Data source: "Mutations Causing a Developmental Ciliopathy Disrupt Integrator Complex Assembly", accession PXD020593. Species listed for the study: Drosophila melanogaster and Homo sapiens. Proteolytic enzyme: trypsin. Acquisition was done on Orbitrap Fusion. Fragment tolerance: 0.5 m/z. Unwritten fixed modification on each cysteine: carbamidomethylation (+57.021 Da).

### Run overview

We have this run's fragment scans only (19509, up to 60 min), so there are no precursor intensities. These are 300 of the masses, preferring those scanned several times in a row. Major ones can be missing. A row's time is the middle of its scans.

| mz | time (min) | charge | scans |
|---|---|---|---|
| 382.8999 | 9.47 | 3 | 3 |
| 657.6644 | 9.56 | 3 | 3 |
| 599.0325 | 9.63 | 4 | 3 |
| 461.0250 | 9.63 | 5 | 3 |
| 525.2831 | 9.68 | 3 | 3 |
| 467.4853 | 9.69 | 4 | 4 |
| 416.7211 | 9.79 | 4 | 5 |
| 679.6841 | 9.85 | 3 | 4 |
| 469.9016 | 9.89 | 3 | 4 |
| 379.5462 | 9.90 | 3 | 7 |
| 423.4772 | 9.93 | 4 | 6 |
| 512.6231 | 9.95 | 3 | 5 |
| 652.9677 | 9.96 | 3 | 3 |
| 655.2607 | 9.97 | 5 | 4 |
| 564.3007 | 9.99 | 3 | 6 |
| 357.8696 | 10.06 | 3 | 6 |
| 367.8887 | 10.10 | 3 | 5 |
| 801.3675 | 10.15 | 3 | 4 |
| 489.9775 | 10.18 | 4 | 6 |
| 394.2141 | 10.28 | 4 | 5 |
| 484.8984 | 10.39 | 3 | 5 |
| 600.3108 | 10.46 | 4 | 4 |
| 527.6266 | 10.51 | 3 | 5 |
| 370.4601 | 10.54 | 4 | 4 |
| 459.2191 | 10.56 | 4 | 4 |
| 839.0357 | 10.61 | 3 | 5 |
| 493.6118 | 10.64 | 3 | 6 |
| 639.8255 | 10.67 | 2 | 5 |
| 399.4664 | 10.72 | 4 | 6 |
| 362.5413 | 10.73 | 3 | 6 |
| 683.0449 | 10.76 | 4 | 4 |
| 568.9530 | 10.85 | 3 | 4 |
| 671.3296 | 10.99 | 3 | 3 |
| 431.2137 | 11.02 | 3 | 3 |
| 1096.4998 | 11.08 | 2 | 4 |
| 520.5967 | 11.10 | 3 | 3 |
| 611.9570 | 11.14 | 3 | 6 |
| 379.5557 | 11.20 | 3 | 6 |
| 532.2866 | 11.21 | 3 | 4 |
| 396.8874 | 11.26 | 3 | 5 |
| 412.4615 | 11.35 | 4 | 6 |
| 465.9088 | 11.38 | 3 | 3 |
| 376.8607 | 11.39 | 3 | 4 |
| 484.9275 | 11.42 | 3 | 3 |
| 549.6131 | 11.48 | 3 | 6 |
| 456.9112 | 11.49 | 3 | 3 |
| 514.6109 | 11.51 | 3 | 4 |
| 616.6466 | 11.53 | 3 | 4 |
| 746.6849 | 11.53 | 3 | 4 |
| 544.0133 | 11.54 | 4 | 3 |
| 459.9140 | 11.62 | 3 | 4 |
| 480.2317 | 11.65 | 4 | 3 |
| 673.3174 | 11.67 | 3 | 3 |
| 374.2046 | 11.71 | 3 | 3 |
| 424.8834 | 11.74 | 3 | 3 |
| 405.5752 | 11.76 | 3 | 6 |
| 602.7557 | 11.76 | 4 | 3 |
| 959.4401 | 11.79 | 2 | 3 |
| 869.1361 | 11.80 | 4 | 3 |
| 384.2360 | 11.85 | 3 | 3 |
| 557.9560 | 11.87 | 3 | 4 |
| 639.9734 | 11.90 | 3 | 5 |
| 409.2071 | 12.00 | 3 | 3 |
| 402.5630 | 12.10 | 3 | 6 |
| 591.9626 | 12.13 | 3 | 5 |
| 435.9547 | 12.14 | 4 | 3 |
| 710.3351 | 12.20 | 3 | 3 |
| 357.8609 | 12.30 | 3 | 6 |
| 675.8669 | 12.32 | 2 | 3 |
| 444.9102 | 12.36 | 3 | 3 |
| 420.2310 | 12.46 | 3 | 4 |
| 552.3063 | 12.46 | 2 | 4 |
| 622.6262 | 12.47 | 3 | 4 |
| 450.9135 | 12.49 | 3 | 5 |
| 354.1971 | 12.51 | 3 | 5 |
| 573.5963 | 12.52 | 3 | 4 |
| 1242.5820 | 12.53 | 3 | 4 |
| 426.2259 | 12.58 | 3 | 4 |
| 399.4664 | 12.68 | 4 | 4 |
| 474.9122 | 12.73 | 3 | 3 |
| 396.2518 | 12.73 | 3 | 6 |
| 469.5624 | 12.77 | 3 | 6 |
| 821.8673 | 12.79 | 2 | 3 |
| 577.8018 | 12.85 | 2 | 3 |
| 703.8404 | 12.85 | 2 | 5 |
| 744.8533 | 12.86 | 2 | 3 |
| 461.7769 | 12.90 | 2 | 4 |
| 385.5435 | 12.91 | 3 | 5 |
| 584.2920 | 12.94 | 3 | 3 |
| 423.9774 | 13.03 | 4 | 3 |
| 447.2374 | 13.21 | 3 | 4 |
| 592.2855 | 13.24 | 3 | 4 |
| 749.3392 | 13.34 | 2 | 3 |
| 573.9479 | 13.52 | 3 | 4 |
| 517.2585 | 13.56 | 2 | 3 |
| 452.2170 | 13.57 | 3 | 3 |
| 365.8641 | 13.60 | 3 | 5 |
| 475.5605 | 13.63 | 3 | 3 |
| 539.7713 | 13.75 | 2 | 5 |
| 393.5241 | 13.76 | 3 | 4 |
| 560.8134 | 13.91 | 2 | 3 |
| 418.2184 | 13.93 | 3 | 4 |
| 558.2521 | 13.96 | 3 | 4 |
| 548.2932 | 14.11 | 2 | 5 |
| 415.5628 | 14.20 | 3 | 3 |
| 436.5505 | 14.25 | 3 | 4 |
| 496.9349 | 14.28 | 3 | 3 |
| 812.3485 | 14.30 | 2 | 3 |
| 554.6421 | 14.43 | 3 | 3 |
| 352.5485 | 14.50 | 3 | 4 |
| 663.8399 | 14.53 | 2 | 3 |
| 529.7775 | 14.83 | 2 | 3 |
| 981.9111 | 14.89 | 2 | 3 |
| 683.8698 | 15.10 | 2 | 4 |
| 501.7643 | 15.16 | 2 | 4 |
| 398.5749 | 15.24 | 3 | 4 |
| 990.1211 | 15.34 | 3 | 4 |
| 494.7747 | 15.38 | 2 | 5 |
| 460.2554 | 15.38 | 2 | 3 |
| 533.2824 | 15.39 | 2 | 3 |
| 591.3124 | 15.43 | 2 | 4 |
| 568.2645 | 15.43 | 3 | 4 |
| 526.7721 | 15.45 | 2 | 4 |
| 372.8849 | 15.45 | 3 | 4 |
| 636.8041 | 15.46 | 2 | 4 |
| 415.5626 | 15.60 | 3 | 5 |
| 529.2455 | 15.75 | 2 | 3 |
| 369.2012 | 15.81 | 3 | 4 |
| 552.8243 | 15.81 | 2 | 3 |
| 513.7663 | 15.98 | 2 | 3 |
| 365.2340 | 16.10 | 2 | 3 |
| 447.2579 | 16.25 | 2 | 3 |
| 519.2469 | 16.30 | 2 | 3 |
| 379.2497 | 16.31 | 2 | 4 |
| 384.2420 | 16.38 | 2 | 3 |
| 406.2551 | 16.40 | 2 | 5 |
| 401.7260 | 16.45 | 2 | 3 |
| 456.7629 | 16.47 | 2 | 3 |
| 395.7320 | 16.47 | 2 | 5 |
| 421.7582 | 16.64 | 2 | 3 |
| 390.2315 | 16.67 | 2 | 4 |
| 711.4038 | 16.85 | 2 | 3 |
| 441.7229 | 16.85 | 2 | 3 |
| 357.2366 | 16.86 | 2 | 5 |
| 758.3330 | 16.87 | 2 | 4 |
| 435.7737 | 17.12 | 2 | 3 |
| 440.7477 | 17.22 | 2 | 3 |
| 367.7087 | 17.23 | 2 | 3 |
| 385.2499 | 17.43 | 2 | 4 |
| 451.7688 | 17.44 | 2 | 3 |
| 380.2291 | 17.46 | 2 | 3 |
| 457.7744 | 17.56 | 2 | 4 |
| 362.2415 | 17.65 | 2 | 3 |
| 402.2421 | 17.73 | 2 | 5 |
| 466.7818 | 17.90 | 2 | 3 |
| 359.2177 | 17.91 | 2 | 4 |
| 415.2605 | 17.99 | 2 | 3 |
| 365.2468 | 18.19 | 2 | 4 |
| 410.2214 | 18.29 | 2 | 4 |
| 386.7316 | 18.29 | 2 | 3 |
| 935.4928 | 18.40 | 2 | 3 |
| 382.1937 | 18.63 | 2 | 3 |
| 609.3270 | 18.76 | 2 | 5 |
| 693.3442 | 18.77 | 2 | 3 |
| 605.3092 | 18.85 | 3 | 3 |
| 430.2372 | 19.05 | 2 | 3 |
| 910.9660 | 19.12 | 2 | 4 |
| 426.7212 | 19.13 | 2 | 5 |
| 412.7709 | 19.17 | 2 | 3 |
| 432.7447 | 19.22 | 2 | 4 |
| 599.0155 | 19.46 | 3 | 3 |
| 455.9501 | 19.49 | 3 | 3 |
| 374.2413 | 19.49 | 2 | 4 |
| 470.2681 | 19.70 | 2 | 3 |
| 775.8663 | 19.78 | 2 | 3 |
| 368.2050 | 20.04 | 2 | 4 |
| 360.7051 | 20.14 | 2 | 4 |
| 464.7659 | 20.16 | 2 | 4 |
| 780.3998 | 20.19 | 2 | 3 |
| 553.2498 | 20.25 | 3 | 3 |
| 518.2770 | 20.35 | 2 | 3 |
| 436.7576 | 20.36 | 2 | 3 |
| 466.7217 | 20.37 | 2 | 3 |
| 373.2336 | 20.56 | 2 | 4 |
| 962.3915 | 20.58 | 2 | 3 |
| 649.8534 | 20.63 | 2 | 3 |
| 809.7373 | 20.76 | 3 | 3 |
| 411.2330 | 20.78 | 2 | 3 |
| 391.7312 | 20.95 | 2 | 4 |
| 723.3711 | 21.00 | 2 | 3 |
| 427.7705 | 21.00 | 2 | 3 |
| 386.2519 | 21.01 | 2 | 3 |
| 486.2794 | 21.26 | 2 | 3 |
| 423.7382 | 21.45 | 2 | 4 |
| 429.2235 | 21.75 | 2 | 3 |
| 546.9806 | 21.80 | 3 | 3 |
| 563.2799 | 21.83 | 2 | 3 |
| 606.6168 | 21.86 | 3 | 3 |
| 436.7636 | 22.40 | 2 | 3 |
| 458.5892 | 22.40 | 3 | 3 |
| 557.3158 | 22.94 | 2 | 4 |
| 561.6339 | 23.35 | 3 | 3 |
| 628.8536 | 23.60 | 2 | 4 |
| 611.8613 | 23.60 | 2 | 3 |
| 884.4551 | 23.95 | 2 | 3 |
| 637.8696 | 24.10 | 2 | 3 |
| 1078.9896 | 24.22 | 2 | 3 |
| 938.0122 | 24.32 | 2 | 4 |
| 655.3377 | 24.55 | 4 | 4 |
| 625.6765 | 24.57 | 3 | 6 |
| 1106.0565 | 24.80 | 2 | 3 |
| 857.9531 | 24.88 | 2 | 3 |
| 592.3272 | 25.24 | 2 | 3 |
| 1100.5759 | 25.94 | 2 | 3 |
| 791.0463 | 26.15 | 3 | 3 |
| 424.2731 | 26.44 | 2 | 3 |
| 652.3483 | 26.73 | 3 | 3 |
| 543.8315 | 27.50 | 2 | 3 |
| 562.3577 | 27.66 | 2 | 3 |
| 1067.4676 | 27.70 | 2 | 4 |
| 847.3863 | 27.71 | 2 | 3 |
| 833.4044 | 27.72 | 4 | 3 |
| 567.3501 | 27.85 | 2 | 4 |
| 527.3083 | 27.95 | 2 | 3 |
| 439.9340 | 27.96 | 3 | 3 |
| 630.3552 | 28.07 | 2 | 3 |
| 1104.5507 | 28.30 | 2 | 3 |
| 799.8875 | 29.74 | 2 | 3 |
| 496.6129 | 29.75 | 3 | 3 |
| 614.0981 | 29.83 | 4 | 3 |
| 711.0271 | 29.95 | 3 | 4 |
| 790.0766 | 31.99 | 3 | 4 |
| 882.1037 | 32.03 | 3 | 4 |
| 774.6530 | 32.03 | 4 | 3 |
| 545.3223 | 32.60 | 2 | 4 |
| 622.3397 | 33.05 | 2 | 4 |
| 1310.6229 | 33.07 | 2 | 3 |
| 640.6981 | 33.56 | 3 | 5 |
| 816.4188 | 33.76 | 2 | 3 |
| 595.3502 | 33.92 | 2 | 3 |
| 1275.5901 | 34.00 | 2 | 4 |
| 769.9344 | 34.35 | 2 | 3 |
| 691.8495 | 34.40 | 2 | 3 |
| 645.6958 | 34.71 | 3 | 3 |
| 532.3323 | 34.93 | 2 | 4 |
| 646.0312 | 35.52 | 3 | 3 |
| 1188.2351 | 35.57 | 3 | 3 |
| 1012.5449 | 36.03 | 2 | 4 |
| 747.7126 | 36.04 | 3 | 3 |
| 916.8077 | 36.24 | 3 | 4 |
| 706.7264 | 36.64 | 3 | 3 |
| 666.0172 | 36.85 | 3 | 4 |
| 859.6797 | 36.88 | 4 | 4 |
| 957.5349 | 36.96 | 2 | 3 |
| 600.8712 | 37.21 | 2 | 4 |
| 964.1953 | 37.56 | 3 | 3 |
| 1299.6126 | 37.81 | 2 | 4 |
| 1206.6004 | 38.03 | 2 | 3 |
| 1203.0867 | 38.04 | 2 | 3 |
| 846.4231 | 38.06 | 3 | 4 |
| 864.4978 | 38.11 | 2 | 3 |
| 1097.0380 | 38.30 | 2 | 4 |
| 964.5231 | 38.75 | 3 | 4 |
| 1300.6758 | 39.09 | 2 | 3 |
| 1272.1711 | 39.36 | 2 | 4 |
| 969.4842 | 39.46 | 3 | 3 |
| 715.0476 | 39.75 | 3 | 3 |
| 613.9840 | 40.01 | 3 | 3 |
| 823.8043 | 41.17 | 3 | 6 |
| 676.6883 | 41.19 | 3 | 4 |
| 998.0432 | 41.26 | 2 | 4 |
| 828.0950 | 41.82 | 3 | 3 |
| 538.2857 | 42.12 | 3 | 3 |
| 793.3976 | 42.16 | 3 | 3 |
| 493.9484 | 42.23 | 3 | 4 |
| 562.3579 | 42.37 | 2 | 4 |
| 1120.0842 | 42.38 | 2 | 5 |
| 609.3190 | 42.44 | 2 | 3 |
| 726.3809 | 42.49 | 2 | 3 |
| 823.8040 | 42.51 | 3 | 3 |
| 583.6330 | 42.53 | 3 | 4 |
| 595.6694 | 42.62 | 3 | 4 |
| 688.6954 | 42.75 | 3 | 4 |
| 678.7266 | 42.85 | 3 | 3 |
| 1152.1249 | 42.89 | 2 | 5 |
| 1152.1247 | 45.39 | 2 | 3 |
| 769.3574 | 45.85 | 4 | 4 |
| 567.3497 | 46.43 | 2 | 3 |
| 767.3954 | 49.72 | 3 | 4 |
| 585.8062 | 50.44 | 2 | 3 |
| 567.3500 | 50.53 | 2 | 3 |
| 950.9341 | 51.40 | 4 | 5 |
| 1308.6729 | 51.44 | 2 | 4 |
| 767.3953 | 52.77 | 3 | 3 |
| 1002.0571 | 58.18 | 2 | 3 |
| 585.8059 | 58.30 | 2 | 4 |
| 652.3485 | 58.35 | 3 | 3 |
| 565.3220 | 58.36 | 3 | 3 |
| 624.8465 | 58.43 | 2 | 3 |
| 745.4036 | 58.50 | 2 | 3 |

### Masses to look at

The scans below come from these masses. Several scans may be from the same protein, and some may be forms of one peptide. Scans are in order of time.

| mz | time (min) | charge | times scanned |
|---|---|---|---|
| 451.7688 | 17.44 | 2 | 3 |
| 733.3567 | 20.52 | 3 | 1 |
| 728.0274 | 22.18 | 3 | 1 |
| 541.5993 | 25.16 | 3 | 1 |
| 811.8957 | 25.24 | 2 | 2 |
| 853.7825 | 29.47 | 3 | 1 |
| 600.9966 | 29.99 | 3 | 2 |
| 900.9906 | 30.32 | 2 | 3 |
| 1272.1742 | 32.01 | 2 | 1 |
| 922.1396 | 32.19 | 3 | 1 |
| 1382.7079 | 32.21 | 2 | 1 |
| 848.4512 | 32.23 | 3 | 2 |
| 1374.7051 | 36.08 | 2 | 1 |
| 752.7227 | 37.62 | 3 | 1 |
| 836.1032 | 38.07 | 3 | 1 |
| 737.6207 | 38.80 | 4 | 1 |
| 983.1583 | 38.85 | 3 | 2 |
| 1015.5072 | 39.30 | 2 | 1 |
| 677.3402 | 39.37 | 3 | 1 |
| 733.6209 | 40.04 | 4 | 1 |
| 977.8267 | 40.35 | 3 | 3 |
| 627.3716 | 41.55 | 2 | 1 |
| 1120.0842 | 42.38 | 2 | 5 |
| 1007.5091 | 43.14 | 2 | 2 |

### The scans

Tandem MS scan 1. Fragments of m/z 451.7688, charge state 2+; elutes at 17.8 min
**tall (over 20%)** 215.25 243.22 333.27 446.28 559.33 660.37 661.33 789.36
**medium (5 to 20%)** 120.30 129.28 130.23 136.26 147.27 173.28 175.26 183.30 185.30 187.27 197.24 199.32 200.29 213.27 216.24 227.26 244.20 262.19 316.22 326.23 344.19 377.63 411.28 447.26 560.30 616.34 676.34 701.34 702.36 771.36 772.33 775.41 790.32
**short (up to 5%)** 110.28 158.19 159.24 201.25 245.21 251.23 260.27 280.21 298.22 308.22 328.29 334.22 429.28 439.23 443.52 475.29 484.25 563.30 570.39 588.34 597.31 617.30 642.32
Fragment assignments:
y6 660.37
a2 215.25
y4 446.28
b2 243.22
y6 M+1 661.33
y3 333.27
y5 559.33
y7 789.36
y1 175.26
y7-H2O 771.36
b3 344.19
b3-H2O 326.23
y4 M+1 447.26
y7 M+1 790.32
y5 M+1 560.30
y2 262.19
y6-H2O 642.32
y1-NH3 158.19
b4-H2O 439.23
b5 570.39
Ranked matches: {"LETLIASR": "very strong, 99%"}

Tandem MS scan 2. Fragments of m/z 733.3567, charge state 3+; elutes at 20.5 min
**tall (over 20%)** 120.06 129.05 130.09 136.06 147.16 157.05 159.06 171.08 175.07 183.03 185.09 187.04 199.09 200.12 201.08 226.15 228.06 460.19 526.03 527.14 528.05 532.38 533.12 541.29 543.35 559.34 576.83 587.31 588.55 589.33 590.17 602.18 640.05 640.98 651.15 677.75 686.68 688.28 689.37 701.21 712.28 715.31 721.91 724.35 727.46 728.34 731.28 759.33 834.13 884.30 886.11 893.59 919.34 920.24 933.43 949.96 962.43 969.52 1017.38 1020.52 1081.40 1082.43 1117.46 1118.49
Fragment assignments:
y6 688.28
y10++ 559.34
y8 919.34
y10 1117.46
y9 1020.52
y7 759.33
Y immonium 136.06
y1 175.07
b10++ 590.17
b9 1081.40
y8 M+1 920.24
y5 589.33
b9++ 541.29
y4 460.19
b17++ 962.43
y11++ 640.98
b9 M+1 1082.43
p-H2O+++ 727.46
b9-H2O++ 532.38
y1-H2O 157.05
Ranked matches: {"KGDM(ox)KLDNYPTCAVEALTR": "very strong, 99%"}

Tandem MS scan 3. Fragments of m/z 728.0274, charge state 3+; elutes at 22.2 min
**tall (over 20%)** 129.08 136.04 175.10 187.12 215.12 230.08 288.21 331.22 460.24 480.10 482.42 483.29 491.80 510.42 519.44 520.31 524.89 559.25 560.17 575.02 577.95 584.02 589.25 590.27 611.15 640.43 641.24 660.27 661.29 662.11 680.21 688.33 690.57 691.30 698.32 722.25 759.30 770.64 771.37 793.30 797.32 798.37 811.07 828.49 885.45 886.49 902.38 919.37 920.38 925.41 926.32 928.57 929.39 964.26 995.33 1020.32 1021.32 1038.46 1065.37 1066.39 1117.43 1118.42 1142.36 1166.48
Against scan 2, the neutral mass is about 15.99 Da lighter. Shared peaks include scan 2's y4, y5, y6, y7, y8, y9, y10 and y10++. Shifted by that mass: scan 2's b9 to 1065.37.
Fragment assignments:
y5 589.25
y6 688.33
y10 1117.43
y8 919.37
y10++ 559.25
b14++ 797.32
y9 1020.32
y7 759.30
y4 460.24
b9 1065.37
y10 M+1 1118.42
y12++ 698.32
p-H2O+++ 722.25
Y immonium 136.04
b9 M+1 1066.39
y9++ 510.42
y1 175.10
b18-H2O++ 995.33
y9 M+1 1021.32
y5 M+1 590.27
b8 902.38
Ranked matches: {"KGDMKLDNYPTCAVEALTR": "very strong, 99%"}

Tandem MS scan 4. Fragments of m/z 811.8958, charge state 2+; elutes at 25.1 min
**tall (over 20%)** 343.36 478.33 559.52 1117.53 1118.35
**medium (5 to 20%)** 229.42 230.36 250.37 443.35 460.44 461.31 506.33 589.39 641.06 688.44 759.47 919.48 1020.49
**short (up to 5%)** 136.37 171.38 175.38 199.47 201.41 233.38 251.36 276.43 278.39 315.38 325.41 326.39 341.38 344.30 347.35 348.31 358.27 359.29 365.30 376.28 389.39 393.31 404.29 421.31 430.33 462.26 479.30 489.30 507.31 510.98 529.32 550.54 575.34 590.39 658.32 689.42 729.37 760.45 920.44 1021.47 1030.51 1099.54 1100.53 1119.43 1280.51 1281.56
Against scan 3, this peptide measures about 559.28 Da lighter. Shared peaks include that scan's y1, y5, y6, y7, y8, y9, y10 and y10++. Moved by the same mass: scan 3's b8 to 343.36 (b3 here), b9 to 506.33 (b4 here).
Fragment assignments:
y10 1117.53
y10 M+1 1118.35
b3 343.36
y10++ 559.52
a4 478.33
y9 1020.49
b2 229.42
y4 or y8++ 460.44
y8 919.48
y11++ 641.06
y7 759.47
y5 589.39
y6 688.44
b4 506.33
y4-NH3 443.35
y9 M+1 1021.47
y2 276.43
y10-H2O 1099.54
y8 M+1 920.44
y3 389.39
Y immonium 136.37
y7 M+1 760.45
y1 175.38
y11 1280.51
a3 315.38
y6 M+1 689.42
y5 M+1 590.39
b4 M+1 507.31
y11 M+1 1281.56
Ranked matches: {"LDNYPTCAVEALTR": "very strong, 99%"}

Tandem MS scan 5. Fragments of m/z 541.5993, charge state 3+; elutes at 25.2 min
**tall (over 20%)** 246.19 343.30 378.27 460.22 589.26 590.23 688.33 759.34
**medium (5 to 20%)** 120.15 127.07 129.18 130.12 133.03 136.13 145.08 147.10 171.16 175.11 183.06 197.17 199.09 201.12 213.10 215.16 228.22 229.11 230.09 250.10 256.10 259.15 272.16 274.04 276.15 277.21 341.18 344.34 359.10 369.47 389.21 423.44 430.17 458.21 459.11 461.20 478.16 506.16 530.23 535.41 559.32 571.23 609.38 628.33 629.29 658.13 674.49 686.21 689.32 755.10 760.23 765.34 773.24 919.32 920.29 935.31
The same neutral mass as scan 4, at another charge and at about the same time. The peaks in common include that scan's y1, y2, y3, y5, y6, y7, y8 and y10++.
Fragment assignments:
y5 589.26
y4 460.22
y6 688.33
y5 M+1 590.23
y7 759.34
y3 389.21
y1 175.11
y8 919.32
b2 229.11
b4 506.16
y2 276.15
a2 201.12
a4 478.16
y6 M+1 689.32
y4 M+1 461.20
y5-H2O 571.23
Y immonium 136.13
y7 M+1 760.23
y10++ 559.32
b8 935.31
y2-NH3 259.15
b6-H2O 686.21
b12++ 674.49
y8 M+1 920.29
Ranked matches: {"LDNYPTCAVEALTR": "very strong, 99%"}

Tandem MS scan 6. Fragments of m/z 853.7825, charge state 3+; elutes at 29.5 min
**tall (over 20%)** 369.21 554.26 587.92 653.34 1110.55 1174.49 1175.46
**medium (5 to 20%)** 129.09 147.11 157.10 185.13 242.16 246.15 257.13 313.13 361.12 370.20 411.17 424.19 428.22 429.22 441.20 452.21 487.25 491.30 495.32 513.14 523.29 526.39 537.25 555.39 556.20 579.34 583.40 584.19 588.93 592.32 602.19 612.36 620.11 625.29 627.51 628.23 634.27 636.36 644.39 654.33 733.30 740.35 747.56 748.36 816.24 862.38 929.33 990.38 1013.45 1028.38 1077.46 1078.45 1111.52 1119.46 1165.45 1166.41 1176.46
Fragment assignments:
y10++ 587.92
y10 1174.49
y10 M+1 1175.46
b6 653.34
b5 554.26
b6 M+1 654.33
b4 441.20
b3 313.13
y7 862.38
y1 147.11
y11++ 644.39
a2 157.10
b2 185.13
y9 1077.46
b10 1013.45
y2 246.15
b12-H2O++ 592.32
y4 487.25
y8 990.38
b6-NH3 636.36
y5 634.27
b4-NH3 424.19
b5-NH3 537.25
a6 625.29
y1-H2O 129.09
b7 740.35
y9 M+1 1078.45
Ranked matches: {"ALQQLVSSGESTALPSQDLM(ox)QIVK": "very strong, 99%"}

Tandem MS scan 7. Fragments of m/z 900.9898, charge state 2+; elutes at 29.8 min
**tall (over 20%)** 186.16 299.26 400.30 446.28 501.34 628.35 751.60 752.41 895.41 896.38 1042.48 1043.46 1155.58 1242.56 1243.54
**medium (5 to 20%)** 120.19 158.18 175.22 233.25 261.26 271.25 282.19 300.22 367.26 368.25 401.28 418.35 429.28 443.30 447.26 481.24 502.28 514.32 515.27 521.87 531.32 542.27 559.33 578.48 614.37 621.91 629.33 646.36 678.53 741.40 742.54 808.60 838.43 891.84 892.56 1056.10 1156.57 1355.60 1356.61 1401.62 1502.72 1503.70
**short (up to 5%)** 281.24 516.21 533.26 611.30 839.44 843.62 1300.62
Fragment assignments:
b3 299.26
y9 1042.48
y8 895.41
y3 400.30
b2 186.16
b4 446.28
y11 1242.56
y6 751.60
y4 501.34
y9 M+1 1043.46
y10 1155.58
y11 M+1 1243.54
b6-H2O 628.35
y6 M+1 752.41
y8 M+1 896.38
y14++ 808.60
y5 614.37
a2 or y1-NH3 158.18
y7 838.43
y12 1355.60
y12++ 678.53
y13 1502.72
y10 M+1 1156.57
y3 M+1 401.28
y11++ 621.91
b5 559.33
p-H2O++ 891.84
b6 646.36
y1 175.22
a3 271.25
y13 M+1 1503.70
b7-NH3 742.54
y12 M+1 1356.61
b7-H2O 741.40
a5 531.32
b3-NH3 282.19
b4 M+1 447.26
b5-NH3 542.27
F immonium 120.19
b4-NH3 429.28
a4 418.35
y9++ 521.87
y10++ 578.48
b13 1401.62
y4 M+1 502.28
b3-H2O 281.24
y7 M+1 839.44
b12 1300.62
Ranked matches: {"NAIFLSLFGSHLTPQR": "very strong, 99%"}

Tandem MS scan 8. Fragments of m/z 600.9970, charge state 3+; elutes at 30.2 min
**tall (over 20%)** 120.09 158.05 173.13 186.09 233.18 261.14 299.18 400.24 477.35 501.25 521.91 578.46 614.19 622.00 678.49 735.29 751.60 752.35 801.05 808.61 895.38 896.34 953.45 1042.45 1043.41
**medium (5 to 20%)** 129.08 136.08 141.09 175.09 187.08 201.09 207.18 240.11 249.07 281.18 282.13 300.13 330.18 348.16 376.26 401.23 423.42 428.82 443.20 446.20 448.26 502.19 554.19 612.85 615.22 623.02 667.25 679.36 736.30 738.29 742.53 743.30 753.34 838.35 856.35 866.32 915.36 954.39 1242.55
The same neutral mass as scan 7, in a different charge state and at about the same time. The peaks in common include that scan's y8, y9, y9++, y10++, y11, y11++, y12++ and y14++.
Fragment assignments:
y11++ 622.00
y13++ 752.35
y3 400.24
a2 158.05
b2 186.09
b3 299.18
y12++ 678.49
y6 751.60
y8 895.38
y9++ 521.91
F immonium 120.09
y9 1042.45
y4 501.25
y9 M+1 1043.41
y5 614.19
y14++ 808.61
y8 M+1 896.34
y10++ 578.46
y1 175.09
y3 M+1 401.23
b3-NH3 282.13
y7 838.35
y11 1242.55
y8++ 448.26
y4 M+1 502.19
b4 446.20
b3-H2O 281.18
y6++ 376.26
y5 M+1 615.22
Ranked matches: {"NAIFLSLFGSHLTPQR": "very strong, 99%"}

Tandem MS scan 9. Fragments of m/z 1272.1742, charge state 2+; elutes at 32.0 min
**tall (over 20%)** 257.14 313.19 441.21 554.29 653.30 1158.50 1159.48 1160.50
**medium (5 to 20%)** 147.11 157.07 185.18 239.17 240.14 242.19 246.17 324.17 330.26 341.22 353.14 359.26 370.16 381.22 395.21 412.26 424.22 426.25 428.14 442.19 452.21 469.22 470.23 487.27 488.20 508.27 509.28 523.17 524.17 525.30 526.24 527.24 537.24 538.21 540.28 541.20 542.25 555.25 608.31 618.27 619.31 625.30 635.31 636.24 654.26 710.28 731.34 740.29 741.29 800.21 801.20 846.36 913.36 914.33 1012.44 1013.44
Against scan 6, the neutral mass is about 15.99 Da lighter. Shared peaks include scan 6's b4, b5, b6, b7, b10, y1, y2 and y4. Shifted by that mass: that scan's y5 to 618.27, y7 to 846.36, y10 to 1158.50.
Fragment assignments:
y10 1158.50
y10 M+1 1159.48
b5 554.29
b6 653.30
b4 441.21
b3 313.19
b5 M+1 555.25
b6 M+1 654.26
y4 487.27
b4-NH3 424.22
a5 526.24
b5-NH3 537.24
y5 618.27
y3-H2O 341.22
y4-H2O 469.22
b10 1013.44
y3 359.26
y6 731.34
b6-NH3 636.24
b2 185.18
b7 740.29
y2 246.17
a6 625.30
y1 147.11
y7 846.36
b4 M+1 442.19
a2 157.07
b7 M+1 741.29
b6-H2O 635.31
y5 M+1 619.31
b5-NH3 M+1 538.21
Ranked matches: {"ALQQLVSSGESTALPSQDLMQIVK": "very strong, 99%"}

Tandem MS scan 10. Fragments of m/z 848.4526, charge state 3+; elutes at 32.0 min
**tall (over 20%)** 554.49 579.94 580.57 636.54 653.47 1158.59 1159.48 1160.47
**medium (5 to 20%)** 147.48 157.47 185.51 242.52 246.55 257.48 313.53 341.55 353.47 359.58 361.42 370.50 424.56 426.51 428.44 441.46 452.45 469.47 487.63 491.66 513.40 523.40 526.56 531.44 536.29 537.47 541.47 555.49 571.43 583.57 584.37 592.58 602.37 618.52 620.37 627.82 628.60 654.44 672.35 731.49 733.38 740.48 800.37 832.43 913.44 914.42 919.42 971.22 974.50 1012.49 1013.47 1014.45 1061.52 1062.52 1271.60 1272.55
Same neutral mass as scan 9, at another charge and at about the same time. Shared peaks include that scan's b10, y1, y2, y3, y4, y5, y6 and y10.
Fragment assignments:
y10 1158.59
y10 M+1 1159.48
y10++ 579.94
b6 653.47
b5 554.49
b6-NH3 or y11++ 636.54
b3 313.53
b6 M+1 654.44
y9 1061.52
b4 441.46
b2 185.51
b3++ or a2 157.47
b10 1013.47
y4 487.63
y1 147.48
y5 618.52
b5 M+1 555.49
b12-H2O++ 592.58
y6 731.49
y2 246.55
y9 M+1 1062.52
b5-NH3 537.47
a5 526.56
y8 974.50
y9++ 531.44
y4-H2O 469.47
y3 359.58
y12++ 672.35
y3-H2O 341.55
b7 740.48
b10 M+1 1014.45
Ranked matches: {"ALQQLVSSGESTALPSQDLMQIVK": "very strong, 99%"}

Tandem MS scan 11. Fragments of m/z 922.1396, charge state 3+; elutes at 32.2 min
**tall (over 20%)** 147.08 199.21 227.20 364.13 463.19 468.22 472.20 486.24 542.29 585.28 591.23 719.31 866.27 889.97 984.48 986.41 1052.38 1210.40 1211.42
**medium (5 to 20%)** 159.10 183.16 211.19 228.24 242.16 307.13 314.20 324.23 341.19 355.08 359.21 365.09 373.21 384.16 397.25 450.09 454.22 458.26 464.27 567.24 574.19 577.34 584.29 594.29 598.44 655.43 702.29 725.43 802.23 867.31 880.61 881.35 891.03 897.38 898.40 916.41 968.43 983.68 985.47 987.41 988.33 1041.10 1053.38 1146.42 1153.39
Fragment assignments:
y3 364.13
a2 199.21
y4 463.19
b2 227.20
y10 1210.40
y6 719.31
y16++ 889.97
b11 986.41
y7 866.27
b5 486.24
y8 1052.38
b6 585.28
y1 147.08
y10 M+1 1211.42
y5 591.23
b5-H2O 468.22
y8 M+1 1053.38
y2 307.13
y6-NH3 702.29
W immonium 159.10
b11 M+1 987.41
b14++ 655.43
b3 314.20
a5 or b10++ 458.26
y7 M+1 867.31
y4 M+1 464.27
y9 1153.39
y3 M+1 365.09
y9++ 577.34
y5-NH3 574.19
b4-H2O 397.25
Ranked matches: {"LISTAVSGSVAPLLSSAGTWM(ox)QQVGCK": "very strong, 99%"}

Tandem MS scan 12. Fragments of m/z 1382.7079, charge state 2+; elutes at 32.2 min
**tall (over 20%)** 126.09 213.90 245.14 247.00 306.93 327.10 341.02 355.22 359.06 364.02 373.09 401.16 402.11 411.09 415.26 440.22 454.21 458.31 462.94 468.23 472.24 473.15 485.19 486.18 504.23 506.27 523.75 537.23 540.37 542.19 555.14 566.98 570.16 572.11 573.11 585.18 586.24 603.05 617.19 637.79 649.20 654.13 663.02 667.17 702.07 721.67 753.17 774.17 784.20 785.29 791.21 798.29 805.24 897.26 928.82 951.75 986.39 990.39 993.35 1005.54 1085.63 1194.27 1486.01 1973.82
The same neutral mass as scan 11, at another charge and at about the same time. Shared peaks include scan 11's b5, b6, b11, y2, y3 and y4.
Fragment assignments:
b9-H2O 798.29
b5 486.18
y3 364.02
b11 986.39
b5-H2O 468.23
y2 306.93
b4 415.26
b6 585.18
y4 462.94
a5 458.31
Ranked matches: {"LISTAVSGSVAPLLSSAGTWM(ox)QQVGCK": "strong, 90%"}

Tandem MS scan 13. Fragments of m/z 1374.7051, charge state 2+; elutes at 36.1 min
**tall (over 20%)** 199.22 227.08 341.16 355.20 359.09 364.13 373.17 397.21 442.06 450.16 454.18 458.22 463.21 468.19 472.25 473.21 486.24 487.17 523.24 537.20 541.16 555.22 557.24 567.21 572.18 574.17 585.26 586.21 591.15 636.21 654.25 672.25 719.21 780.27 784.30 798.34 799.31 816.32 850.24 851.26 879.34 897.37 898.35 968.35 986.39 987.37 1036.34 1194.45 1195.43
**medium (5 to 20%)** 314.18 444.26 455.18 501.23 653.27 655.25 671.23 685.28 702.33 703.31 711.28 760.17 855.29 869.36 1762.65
Against scan 11, this peptide measures about 16.00 Da lighter. Recurring here: scan 11's b3, b5, b6, b11, y3, y4, y5 and y6. Moved by the same mass: that scan's y7 to 850.24, y8 to 1036.34, y10 to 1194.45.
Fragment assignments:
y3 364.13
y7 850.24
b9-H2O 798.34
y4 463.21
b6 585.26
y6 719.21
b5-H2O 468.19
b5 486.24
b10-H2O 897.37
y10 1194.45
y7 M+1 851.26
b4-H2O 397.21
y5 591.15
b7 672.25
b6-H2O 567.21
b7-H2O 654.25
y8 1036.34
a5 458.22
b9 816.32
b11-H2O 968.35
b11 986.39
y5-NH3 574.17
b6 M+1 586.21
a6 557.24
b2 227.08
a2 199.22
y10 M+1 1195.43
b9-H2O M+1 799.31
b10-H2O M+1 898.35
b3 314.18
y16 1762.65
b8-H2O 711.28
Ranked matches: {"LISTAVSGSVAPLLSSAGTWMQQVGCK": "very strong, 99%"}

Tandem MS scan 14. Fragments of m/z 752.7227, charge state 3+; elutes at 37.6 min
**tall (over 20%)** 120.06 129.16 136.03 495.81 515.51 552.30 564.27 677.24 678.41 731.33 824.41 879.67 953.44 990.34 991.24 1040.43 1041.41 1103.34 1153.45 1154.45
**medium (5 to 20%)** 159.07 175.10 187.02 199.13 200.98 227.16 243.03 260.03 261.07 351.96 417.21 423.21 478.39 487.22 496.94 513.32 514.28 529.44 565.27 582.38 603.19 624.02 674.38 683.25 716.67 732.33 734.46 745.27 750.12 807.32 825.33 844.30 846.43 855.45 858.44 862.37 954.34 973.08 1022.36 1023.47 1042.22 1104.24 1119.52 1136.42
Fragment assignments:
y8 1040.43
y9 1153.45
y6 824.41
y4 564.27
b8 990.34
y7 953.44
y9 M+1 1154.45
b8++ 495.81
y5 677.24
b6 731.33
F immonium 120.06
b8 M+1 991.24
b9++ 552.30
y6 M+1 825.33
y3 417.21
y1 175.10
b12++ 716.67
y7 M+1 954.34
b2 243.03
b7 862.37
y4 M+1 565.27
y6-NH3 807.32
b7-H2O 844.30
Ranked matches: {"NKQNM(ox)VMQIISEFIFLER": "strong, 95%"}

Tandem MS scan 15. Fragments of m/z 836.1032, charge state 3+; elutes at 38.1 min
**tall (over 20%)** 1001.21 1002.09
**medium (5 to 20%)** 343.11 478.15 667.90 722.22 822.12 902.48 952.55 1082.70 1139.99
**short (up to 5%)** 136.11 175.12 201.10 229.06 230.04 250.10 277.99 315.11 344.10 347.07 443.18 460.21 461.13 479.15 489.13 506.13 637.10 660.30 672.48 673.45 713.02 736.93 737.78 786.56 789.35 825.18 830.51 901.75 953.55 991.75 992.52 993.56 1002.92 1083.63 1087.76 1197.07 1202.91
Compared with scan 4, the neutral mass is about 883.51 Da heavier. The peaks in common include that scan's b2, b3 and b4. Shifted by that mass, divided by the ion's charge: scan 4's y10++ to 1001.21 (y18++ here), y11++ to 1082.70 (y19++ here).
Fragment assignments:
y18++ 1001.21
b3 343.11
y18+++ 667.90
y17++ 952.55
y19++ 1082.70
a4 478.15
y19+++ 722.22
y8 902.48
y15++ 822.12
y20++ 1139.99
y14++ 786.56
y13++ 736.93
b2 229.06
b4 506.13
y12++ 672.48
y21++ 1197.07
Ranked matches: {"LDNYPTCAVEALTRLETLIASR": "very strong, 99%"}

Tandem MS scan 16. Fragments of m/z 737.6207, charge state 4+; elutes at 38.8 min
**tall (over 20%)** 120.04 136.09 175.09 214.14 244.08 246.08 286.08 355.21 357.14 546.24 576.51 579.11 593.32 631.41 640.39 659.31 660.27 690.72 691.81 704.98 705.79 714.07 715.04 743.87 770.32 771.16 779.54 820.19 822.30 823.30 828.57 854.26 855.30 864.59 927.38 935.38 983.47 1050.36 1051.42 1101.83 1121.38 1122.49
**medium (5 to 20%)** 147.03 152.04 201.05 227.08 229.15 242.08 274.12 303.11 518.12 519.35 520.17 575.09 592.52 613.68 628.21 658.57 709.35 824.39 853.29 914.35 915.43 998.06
Fragment assignments:
b13++ 714.07
y6 822.30
y5 659.31
b13-H2O++ 704.98
y6 M+1 823.30
y4 546.24
y8 1050.36
y9 1121.38
F immonium 120.04
b12++ 640.39
y5 M+1 660.27
b14++ 779.54
Y immonium 136.09
b16++ 864.59
y7 935.38
a2 214.14
b14-H2O++ 770.32
y8 M+1 1051.42
b16-H2O++ 855.30
y2-NH3 286.08
y1 175.09
y9 M+1 1122.49
y16++ 927.38
b19-H2O++ 998.06
y2 303.11
b17++ 914.35
b2 242.08
y2++ 152.04
Ranked matches: {"QLPM(ox)VGPHFAANFMVAVADLYLNEQR": "moderate, 80%", "QLPMVGPHFAANFM(ox)VAVADLYLNEQR": "very weak, 20%"}

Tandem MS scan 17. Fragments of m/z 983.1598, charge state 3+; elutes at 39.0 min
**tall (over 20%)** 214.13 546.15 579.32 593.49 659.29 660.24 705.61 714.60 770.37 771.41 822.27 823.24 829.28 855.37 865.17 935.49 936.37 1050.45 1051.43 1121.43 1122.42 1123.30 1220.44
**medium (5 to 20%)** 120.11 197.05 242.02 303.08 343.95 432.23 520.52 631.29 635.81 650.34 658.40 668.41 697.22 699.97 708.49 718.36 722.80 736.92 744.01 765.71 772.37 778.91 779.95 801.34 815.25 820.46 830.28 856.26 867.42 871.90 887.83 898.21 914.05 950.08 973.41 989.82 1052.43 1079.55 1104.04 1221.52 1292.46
Fragment assignments:
b13++ 705.61
y8 1050.45
y6 822.27
y9 1121.43
y5 659.29
y9 M+1 1122.42
y8 M+1 1051.43
a2 214.13
y4 546.15
y6 M+1 823.24
y7 or y16++ 935.49
y5 M+1 660.24
y10 1220.44
b14-H2O++ 770.37
b16-H2O++ 855.37
b15++ 829.28
F immonium 120.11
y10 M+1 1221.52
y3 432.23
b2 242.02
y2 303.08
b17++ 914.05
Ranked matches: {"QLPMVGPHFAANFM(ox)VAVADLYLNEQR": "weak, 60%", "QLPM(ox)VGPHFAANFMVAVADLYLNEQR": "very weak, 35%"}

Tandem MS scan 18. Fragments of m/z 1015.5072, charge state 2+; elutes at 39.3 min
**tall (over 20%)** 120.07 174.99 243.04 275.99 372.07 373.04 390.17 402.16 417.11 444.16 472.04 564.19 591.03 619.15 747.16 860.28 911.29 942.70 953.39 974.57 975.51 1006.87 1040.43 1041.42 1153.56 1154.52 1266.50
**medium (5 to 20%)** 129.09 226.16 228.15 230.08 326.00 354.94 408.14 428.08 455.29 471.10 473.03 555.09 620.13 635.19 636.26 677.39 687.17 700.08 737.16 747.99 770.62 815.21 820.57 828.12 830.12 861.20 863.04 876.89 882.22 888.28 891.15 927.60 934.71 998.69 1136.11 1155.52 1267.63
Against scan 14, the neutral mass is about 226.15 Da lighter. Shared peaks include scan 14's y1, y3, y4, y5, y7, y8 and y9. Shifted by that mass: scan 14's b7 to 636.26 (b5 here).
Fragment assignments:
p-H2O++ 1006.87
y9 1153.56
y9 M+1 1154.52
b3-NH3 373.04
y8 1040.43
b5-NH3 619.15
y4 564.19
b4-NH3 472.04
y8 M+1 1041.42
y1 174.99
y3 417.11
y10 1266.50
b2 243.04
b6-NH3 747.16
y7 953.39
b7-NH3 860.28
F immonium 120.07
b3-H2O 372.07
b3 390.17
b5 636.26
y5 677.39
y10 M+1 1267.63
b4-H2O 471.10
b6-NH3 M+1 747.99
b5-NH3 M+1 620.13
Ranked matches: {"QNM(ox)VM(ox)QIISEFIFLER": "very strong, 99%"}

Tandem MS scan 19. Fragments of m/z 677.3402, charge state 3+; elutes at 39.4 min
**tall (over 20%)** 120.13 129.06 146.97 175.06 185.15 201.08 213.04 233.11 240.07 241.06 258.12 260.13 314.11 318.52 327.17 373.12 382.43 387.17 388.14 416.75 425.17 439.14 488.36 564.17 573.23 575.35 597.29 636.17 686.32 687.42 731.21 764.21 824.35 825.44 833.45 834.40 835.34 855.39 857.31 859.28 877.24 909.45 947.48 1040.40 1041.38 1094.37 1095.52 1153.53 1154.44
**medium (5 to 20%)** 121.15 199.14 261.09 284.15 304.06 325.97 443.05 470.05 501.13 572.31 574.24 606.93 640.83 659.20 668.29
The same neutral mass as scan 18, in a different charge state and at about the same time. The peaks in common include that scan's b5, y1, y4, y8 and y9.
Fragment assignments:
y8 1040.40
F immonium 120.13
y9 1153.53
y4 564.17
y6 824.35
y8 M+1 1041.38
b6 764.21
y9 M+1 1154.44
y1 175.06
b5 636.17
b7 877.24
y6 M+1 825.44
b7-H2O 859.28
y2 304.06
y5-H2O 659.20
b11-H2O++ 668.29
Ranked matches: {"QNM(ox)VM(ox)QIISEFIFLER": "very strong, 99%"}

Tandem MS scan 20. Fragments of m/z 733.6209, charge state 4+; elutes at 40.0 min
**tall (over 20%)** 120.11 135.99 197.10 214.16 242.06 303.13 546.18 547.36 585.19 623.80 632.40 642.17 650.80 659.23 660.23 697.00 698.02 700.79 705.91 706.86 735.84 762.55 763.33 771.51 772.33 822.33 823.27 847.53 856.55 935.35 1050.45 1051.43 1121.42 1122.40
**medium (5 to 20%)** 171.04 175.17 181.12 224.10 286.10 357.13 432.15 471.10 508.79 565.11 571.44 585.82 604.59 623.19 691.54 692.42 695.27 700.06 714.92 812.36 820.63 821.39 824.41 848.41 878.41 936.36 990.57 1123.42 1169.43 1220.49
Fragment assignments:
y6 822.33
b13-H2O++ 697.00
b13++ 705.91
y5 659.23
y8 1050.45
a2 214.16
y4 546.18
y9 1121.42
b14++ 771.51
F immonium 120.11
y6 M+1 823.27
Y immonium 135.99
y7 935.35
y9 M+1 1122.40
y5 M+1 660.23
b2 242.06
y8 M+1 1051.43
b16++ 856.55
b12++ 632.40
b16-H2O++ 847.53
y2 303.13
y1 175.17
y3 432.15
y2-NH3 286.10
b15++ or y22+++ 821.39
y7 M+1 936.36
b15-NH3++ or b15-H2O++ 812.36
a7 695.27
y10 1220.49
b2-H2O 224.10
Ranked matches: {"QLPMVGPHFAANFMVAVADLYLNEQR": "very strong, 99%"}

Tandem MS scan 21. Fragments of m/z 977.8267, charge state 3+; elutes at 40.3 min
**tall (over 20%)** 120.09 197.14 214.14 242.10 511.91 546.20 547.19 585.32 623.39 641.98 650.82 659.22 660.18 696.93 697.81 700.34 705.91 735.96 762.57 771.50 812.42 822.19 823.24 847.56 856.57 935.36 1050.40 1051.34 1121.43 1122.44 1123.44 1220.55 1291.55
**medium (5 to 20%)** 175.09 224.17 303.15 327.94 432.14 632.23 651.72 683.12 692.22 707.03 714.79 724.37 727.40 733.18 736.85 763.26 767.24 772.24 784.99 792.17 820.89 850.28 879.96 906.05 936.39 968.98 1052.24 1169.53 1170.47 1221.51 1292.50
The same neutral mass as scan 20, at another charge and at about the same time. The peaks in common include that scan's y3, y4, y5, y6, y7, y8, y9 and y10.
Fragment assignments:
y6 822.19
y9 1121.43
a2 214.14
y8 1050.40
y5 659.22
y9 M+1 1122.44
b13-H2O++ 696.93
y4 546.20
y6 M+1 823.24
y7 935.36
b14++ 771.50
b13++ 705.91
y10 1220.55
b16++ 856.57
y8 M+1 1051.34
b2 242.10
F immonium 120.09
y11 1291.55
y4 M+1 547.19
y5 M+1 660.18
b16-H2O++ 847.56
y1 175.09
y2 303.15
b15++ 820.89
y3 432.14
y10 M+1 1221.51
b17++ 906.05
y7 M+1 936.39
y11 M+1 1292.50
b12++ 632.23
Ranked matches: {"QLPMVGPHFAANFMVAVADLYLNEQR": "very strong, 99%"}

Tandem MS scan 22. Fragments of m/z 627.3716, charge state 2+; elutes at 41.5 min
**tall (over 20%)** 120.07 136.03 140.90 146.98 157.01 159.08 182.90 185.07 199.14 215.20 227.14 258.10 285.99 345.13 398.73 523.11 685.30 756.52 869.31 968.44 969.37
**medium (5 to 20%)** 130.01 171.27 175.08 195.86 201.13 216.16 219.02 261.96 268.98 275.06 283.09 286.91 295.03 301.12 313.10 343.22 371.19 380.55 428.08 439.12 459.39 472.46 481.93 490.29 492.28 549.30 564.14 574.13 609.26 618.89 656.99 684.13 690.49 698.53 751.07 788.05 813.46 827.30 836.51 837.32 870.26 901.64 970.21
Fragment assignments:
y9 968.44
y6 685.30
y8 869.31
a2 258.10
b2 285.99
y7 756.52
y9 M+1 969.37
y1-H2O 157.01
y8 M+1 870.26
y6++ 343.22
y1 175.08
Ranked matches: {"WVVLAPLVSNR": "very strong, 99%"}

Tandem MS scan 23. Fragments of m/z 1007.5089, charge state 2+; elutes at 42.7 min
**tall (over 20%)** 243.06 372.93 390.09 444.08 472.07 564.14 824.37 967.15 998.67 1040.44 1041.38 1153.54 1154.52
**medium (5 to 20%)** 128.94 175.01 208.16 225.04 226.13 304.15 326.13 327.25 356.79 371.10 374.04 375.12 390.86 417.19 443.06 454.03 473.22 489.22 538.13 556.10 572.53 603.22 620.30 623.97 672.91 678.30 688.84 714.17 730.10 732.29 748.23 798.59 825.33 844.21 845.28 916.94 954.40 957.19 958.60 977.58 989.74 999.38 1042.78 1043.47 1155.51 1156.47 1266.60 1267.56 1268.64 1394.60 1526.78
Relative to scan 19, this peptide measures about 16.00 Da lighter. The peaks in common include that scan's y1, y2, y4, y6, y8 and y9. Shifted by that mass: that scan's b5 to 620.30, b6 to 748.23.
Fragment assignments:
b3-NH3 372.93
y8 1040.44
y9 1153.54
y8 M+1 1041.38
p-H2O++ 998.67
y9 M+1 1154.52
b3 390.09
y6 824.37
b4-NH3 472.07
b2 243.06
y4 564.14
y10 1266.60
b4 489.22
b5-NH3 603.22
y1 175.01
y3 417.19
b2-H2O 225.04
p-NH3++ 999.38
y6 M+1 825.33
b3-NH3 M+1 374.04
b4-NH3 M+1 473.22
b6-H2O 730.10
y2 304.15
b6 748.23
y11-H2O++ 688.84
y11 1394.60
y10 M+1 1267.56
b7-NH3 844.21
b5 620.30
b9-H2O 1043.47
Ranked matches: {"QNM(ox)VMQIISEFIFLER": "strong, 95%"}

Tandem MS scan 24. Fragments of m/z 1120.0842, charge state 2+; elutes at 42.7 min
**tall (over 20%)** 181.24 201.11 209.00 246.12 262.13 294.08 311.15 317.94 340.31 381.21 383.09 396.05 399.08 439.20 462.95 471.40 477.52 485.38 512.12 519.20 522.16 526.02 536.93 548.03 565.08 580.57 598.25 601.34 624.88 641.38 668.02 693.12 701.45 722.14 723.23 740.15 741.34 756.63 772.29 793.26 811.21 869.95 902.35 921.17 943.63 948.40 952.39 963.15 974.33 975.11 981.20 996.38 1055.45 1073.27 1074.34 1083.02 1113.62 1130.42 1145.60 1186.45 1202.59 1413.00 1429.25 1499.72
Fragment assignments:
y9 1073.27
y8 974.33
y4 or b5 512.12
b6 641.38
y16++ or b9-H2O 921.17
b7 740.15
b8 811.21
y2 262.13
y10 1186.45
y9 M+1 1074.34
b3-H2O 294.08
y6 772.29
b4 399.08
y9-H2O 1055.45
b8-H2O 793.26
b4-H2O 381.21
y13 1499.72
Ranked matches: {"TPLSLEVAQNIVSDFISYSR": "very strong, 99%"}

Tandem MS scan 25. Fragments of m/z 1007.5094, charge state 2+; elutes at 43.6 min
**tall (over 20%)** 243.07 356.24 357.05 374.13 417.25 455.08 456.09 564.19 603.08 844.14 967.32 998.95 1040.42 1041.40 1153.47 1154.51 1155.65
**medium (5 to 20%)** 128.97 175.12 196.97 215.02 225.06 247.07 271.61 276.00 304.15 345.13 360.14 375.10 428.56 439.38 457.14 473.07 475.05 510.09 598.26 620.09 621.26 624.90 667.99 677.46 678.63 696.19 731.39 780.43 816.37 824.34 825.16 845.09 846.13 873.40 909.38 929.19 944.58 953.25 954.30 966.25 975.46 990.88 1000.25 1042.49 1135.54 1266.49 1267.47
Same precursor as scan 23. A modification may sit on another residue here, which would move the fragments between the two sites. The peaks in common include that scan's y1, y2, y3, y4, y6, y8, y9 and y10.
Fragment assignments:
p-H2O++ 998.95
b4-NH3 456.09
y9 1153.47
b5-NH3 603.08
b2 243.07
y9 M+1 1154.51
y8 1040.42
b3-NH3 357.05
b3 374.13
b3-H2O 356.24
y4 564.19
y3 417.25
b4-H2O 455.08
y5 677.46
y10 1266.49
y1 175.12
b2-H2O 225.06
y7 953.25
b4 473.07
y6 824.34
y10 M+1 1267.47
b6-NH3 731.39
y2 304.15
b5 620.09
b4-NH3 M+1 457.14
y9-H2O 1135.54
y7 M+1 954.30
a2 215.02
Ranked matches: {"QNMVM(ox)QIISEFIFLER": "very strong, 99%"}

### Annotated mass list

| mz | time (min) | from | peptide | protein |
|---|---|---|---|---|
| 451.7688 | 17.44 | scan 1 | LETLIASR | IntS15 |
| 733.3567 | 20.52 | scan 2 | KGDM(ox)KLDNYPTCAVEALTR | IntS15 |
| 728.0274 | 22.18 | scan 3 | KGDMKLDNYPTCAVEALTR | IntS15 |
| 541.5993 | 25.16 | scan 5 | LDNYPTCAVEALTR | IntS15 |
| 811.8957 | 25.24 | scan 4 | LDNYPTCAVEALTR | IntS15 |
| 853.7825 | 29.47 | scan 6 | ALQQLVSSGESTALPSQDLM(ox)QIVK | IntS15 |
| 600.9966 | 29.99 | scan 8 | NAIFLSLFGSHLTPQR | IntS15 |
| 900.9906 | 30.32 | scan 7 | NAIFLSLFGSHLTPQR | IntS15 |
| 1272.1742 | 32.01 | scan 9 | ALQQLVSSGESTALPSQDLMQIVK | IntS15 |
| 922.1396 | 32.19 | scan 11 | LISTAVSGSVAPLLSSAGTWM(ox)QQVGCK | IntS15 |
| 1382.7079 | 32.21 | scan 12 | LISTAVSGSVAPLLSSAGTWM(ox)QQVGCK | IntS15 |
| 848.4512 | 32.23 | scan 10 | ALQQLVSSGESTALPSQDLMQIVK | IntS15 |
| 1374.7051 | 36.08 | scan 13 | LISTAVSGSVAPLLSSAGTWMQQVGCK | IntS15 |
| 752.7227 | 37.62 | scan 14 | NKQNM(ox)VMQIISEFIFLER | IntS15 |
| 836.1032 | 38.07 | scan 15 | LDNYPTCAVEALTRLETLIASR | IntS15 |
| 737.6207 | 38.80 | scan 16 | QLPM(ox)VGPHFAANFMVAVADLYLNEQR (site uncertain) | IntS15 |
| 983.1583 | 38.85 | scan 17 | QLPMVGPHFAANFM(ox)VAVADLYLNEQR (site uncertain) | IntS15 |
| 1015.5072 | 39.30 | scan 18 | QNM(ox)VM(ox)QIISEFIFLER | IntS15 |
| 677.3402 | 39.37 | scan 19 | QNM(ox)VM(ox)QIISEFIFLER | IntS15 |
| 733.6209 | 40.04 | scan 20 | QLPMVGPHFAANFMVAVADLYLNEQR | IntS15 |
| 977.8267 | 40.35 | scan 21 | QLPMVGPHFAANFMVAVADLYLNEQR | IntS15 |
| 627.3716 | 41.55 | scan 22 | WVVLAPLVSNR | IntS15 |
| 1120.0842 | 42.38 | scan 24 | TPLSLEVAQNIVSDFISYSR | IntS15 |
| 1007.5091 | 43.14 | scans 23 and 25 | QNMVM(ox)QIISEFIFLER | IntS15 |

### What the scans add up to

- Scans 1, 2, 3, 4, 5, 6, 7, 8, 9, 10, 11, 12, 13, 14, 15, 16, 17, 18, 19, 20, 21, 22, 23, 24 and 25: 12 peptides of Integrator complex subunit 15 (IntS15, Q9VPF9, Drosophila melanogaster). These scans cover residues 14-58, 102-117, 124-170, 178-203, 257-267 and 280-303 of its 373 residues.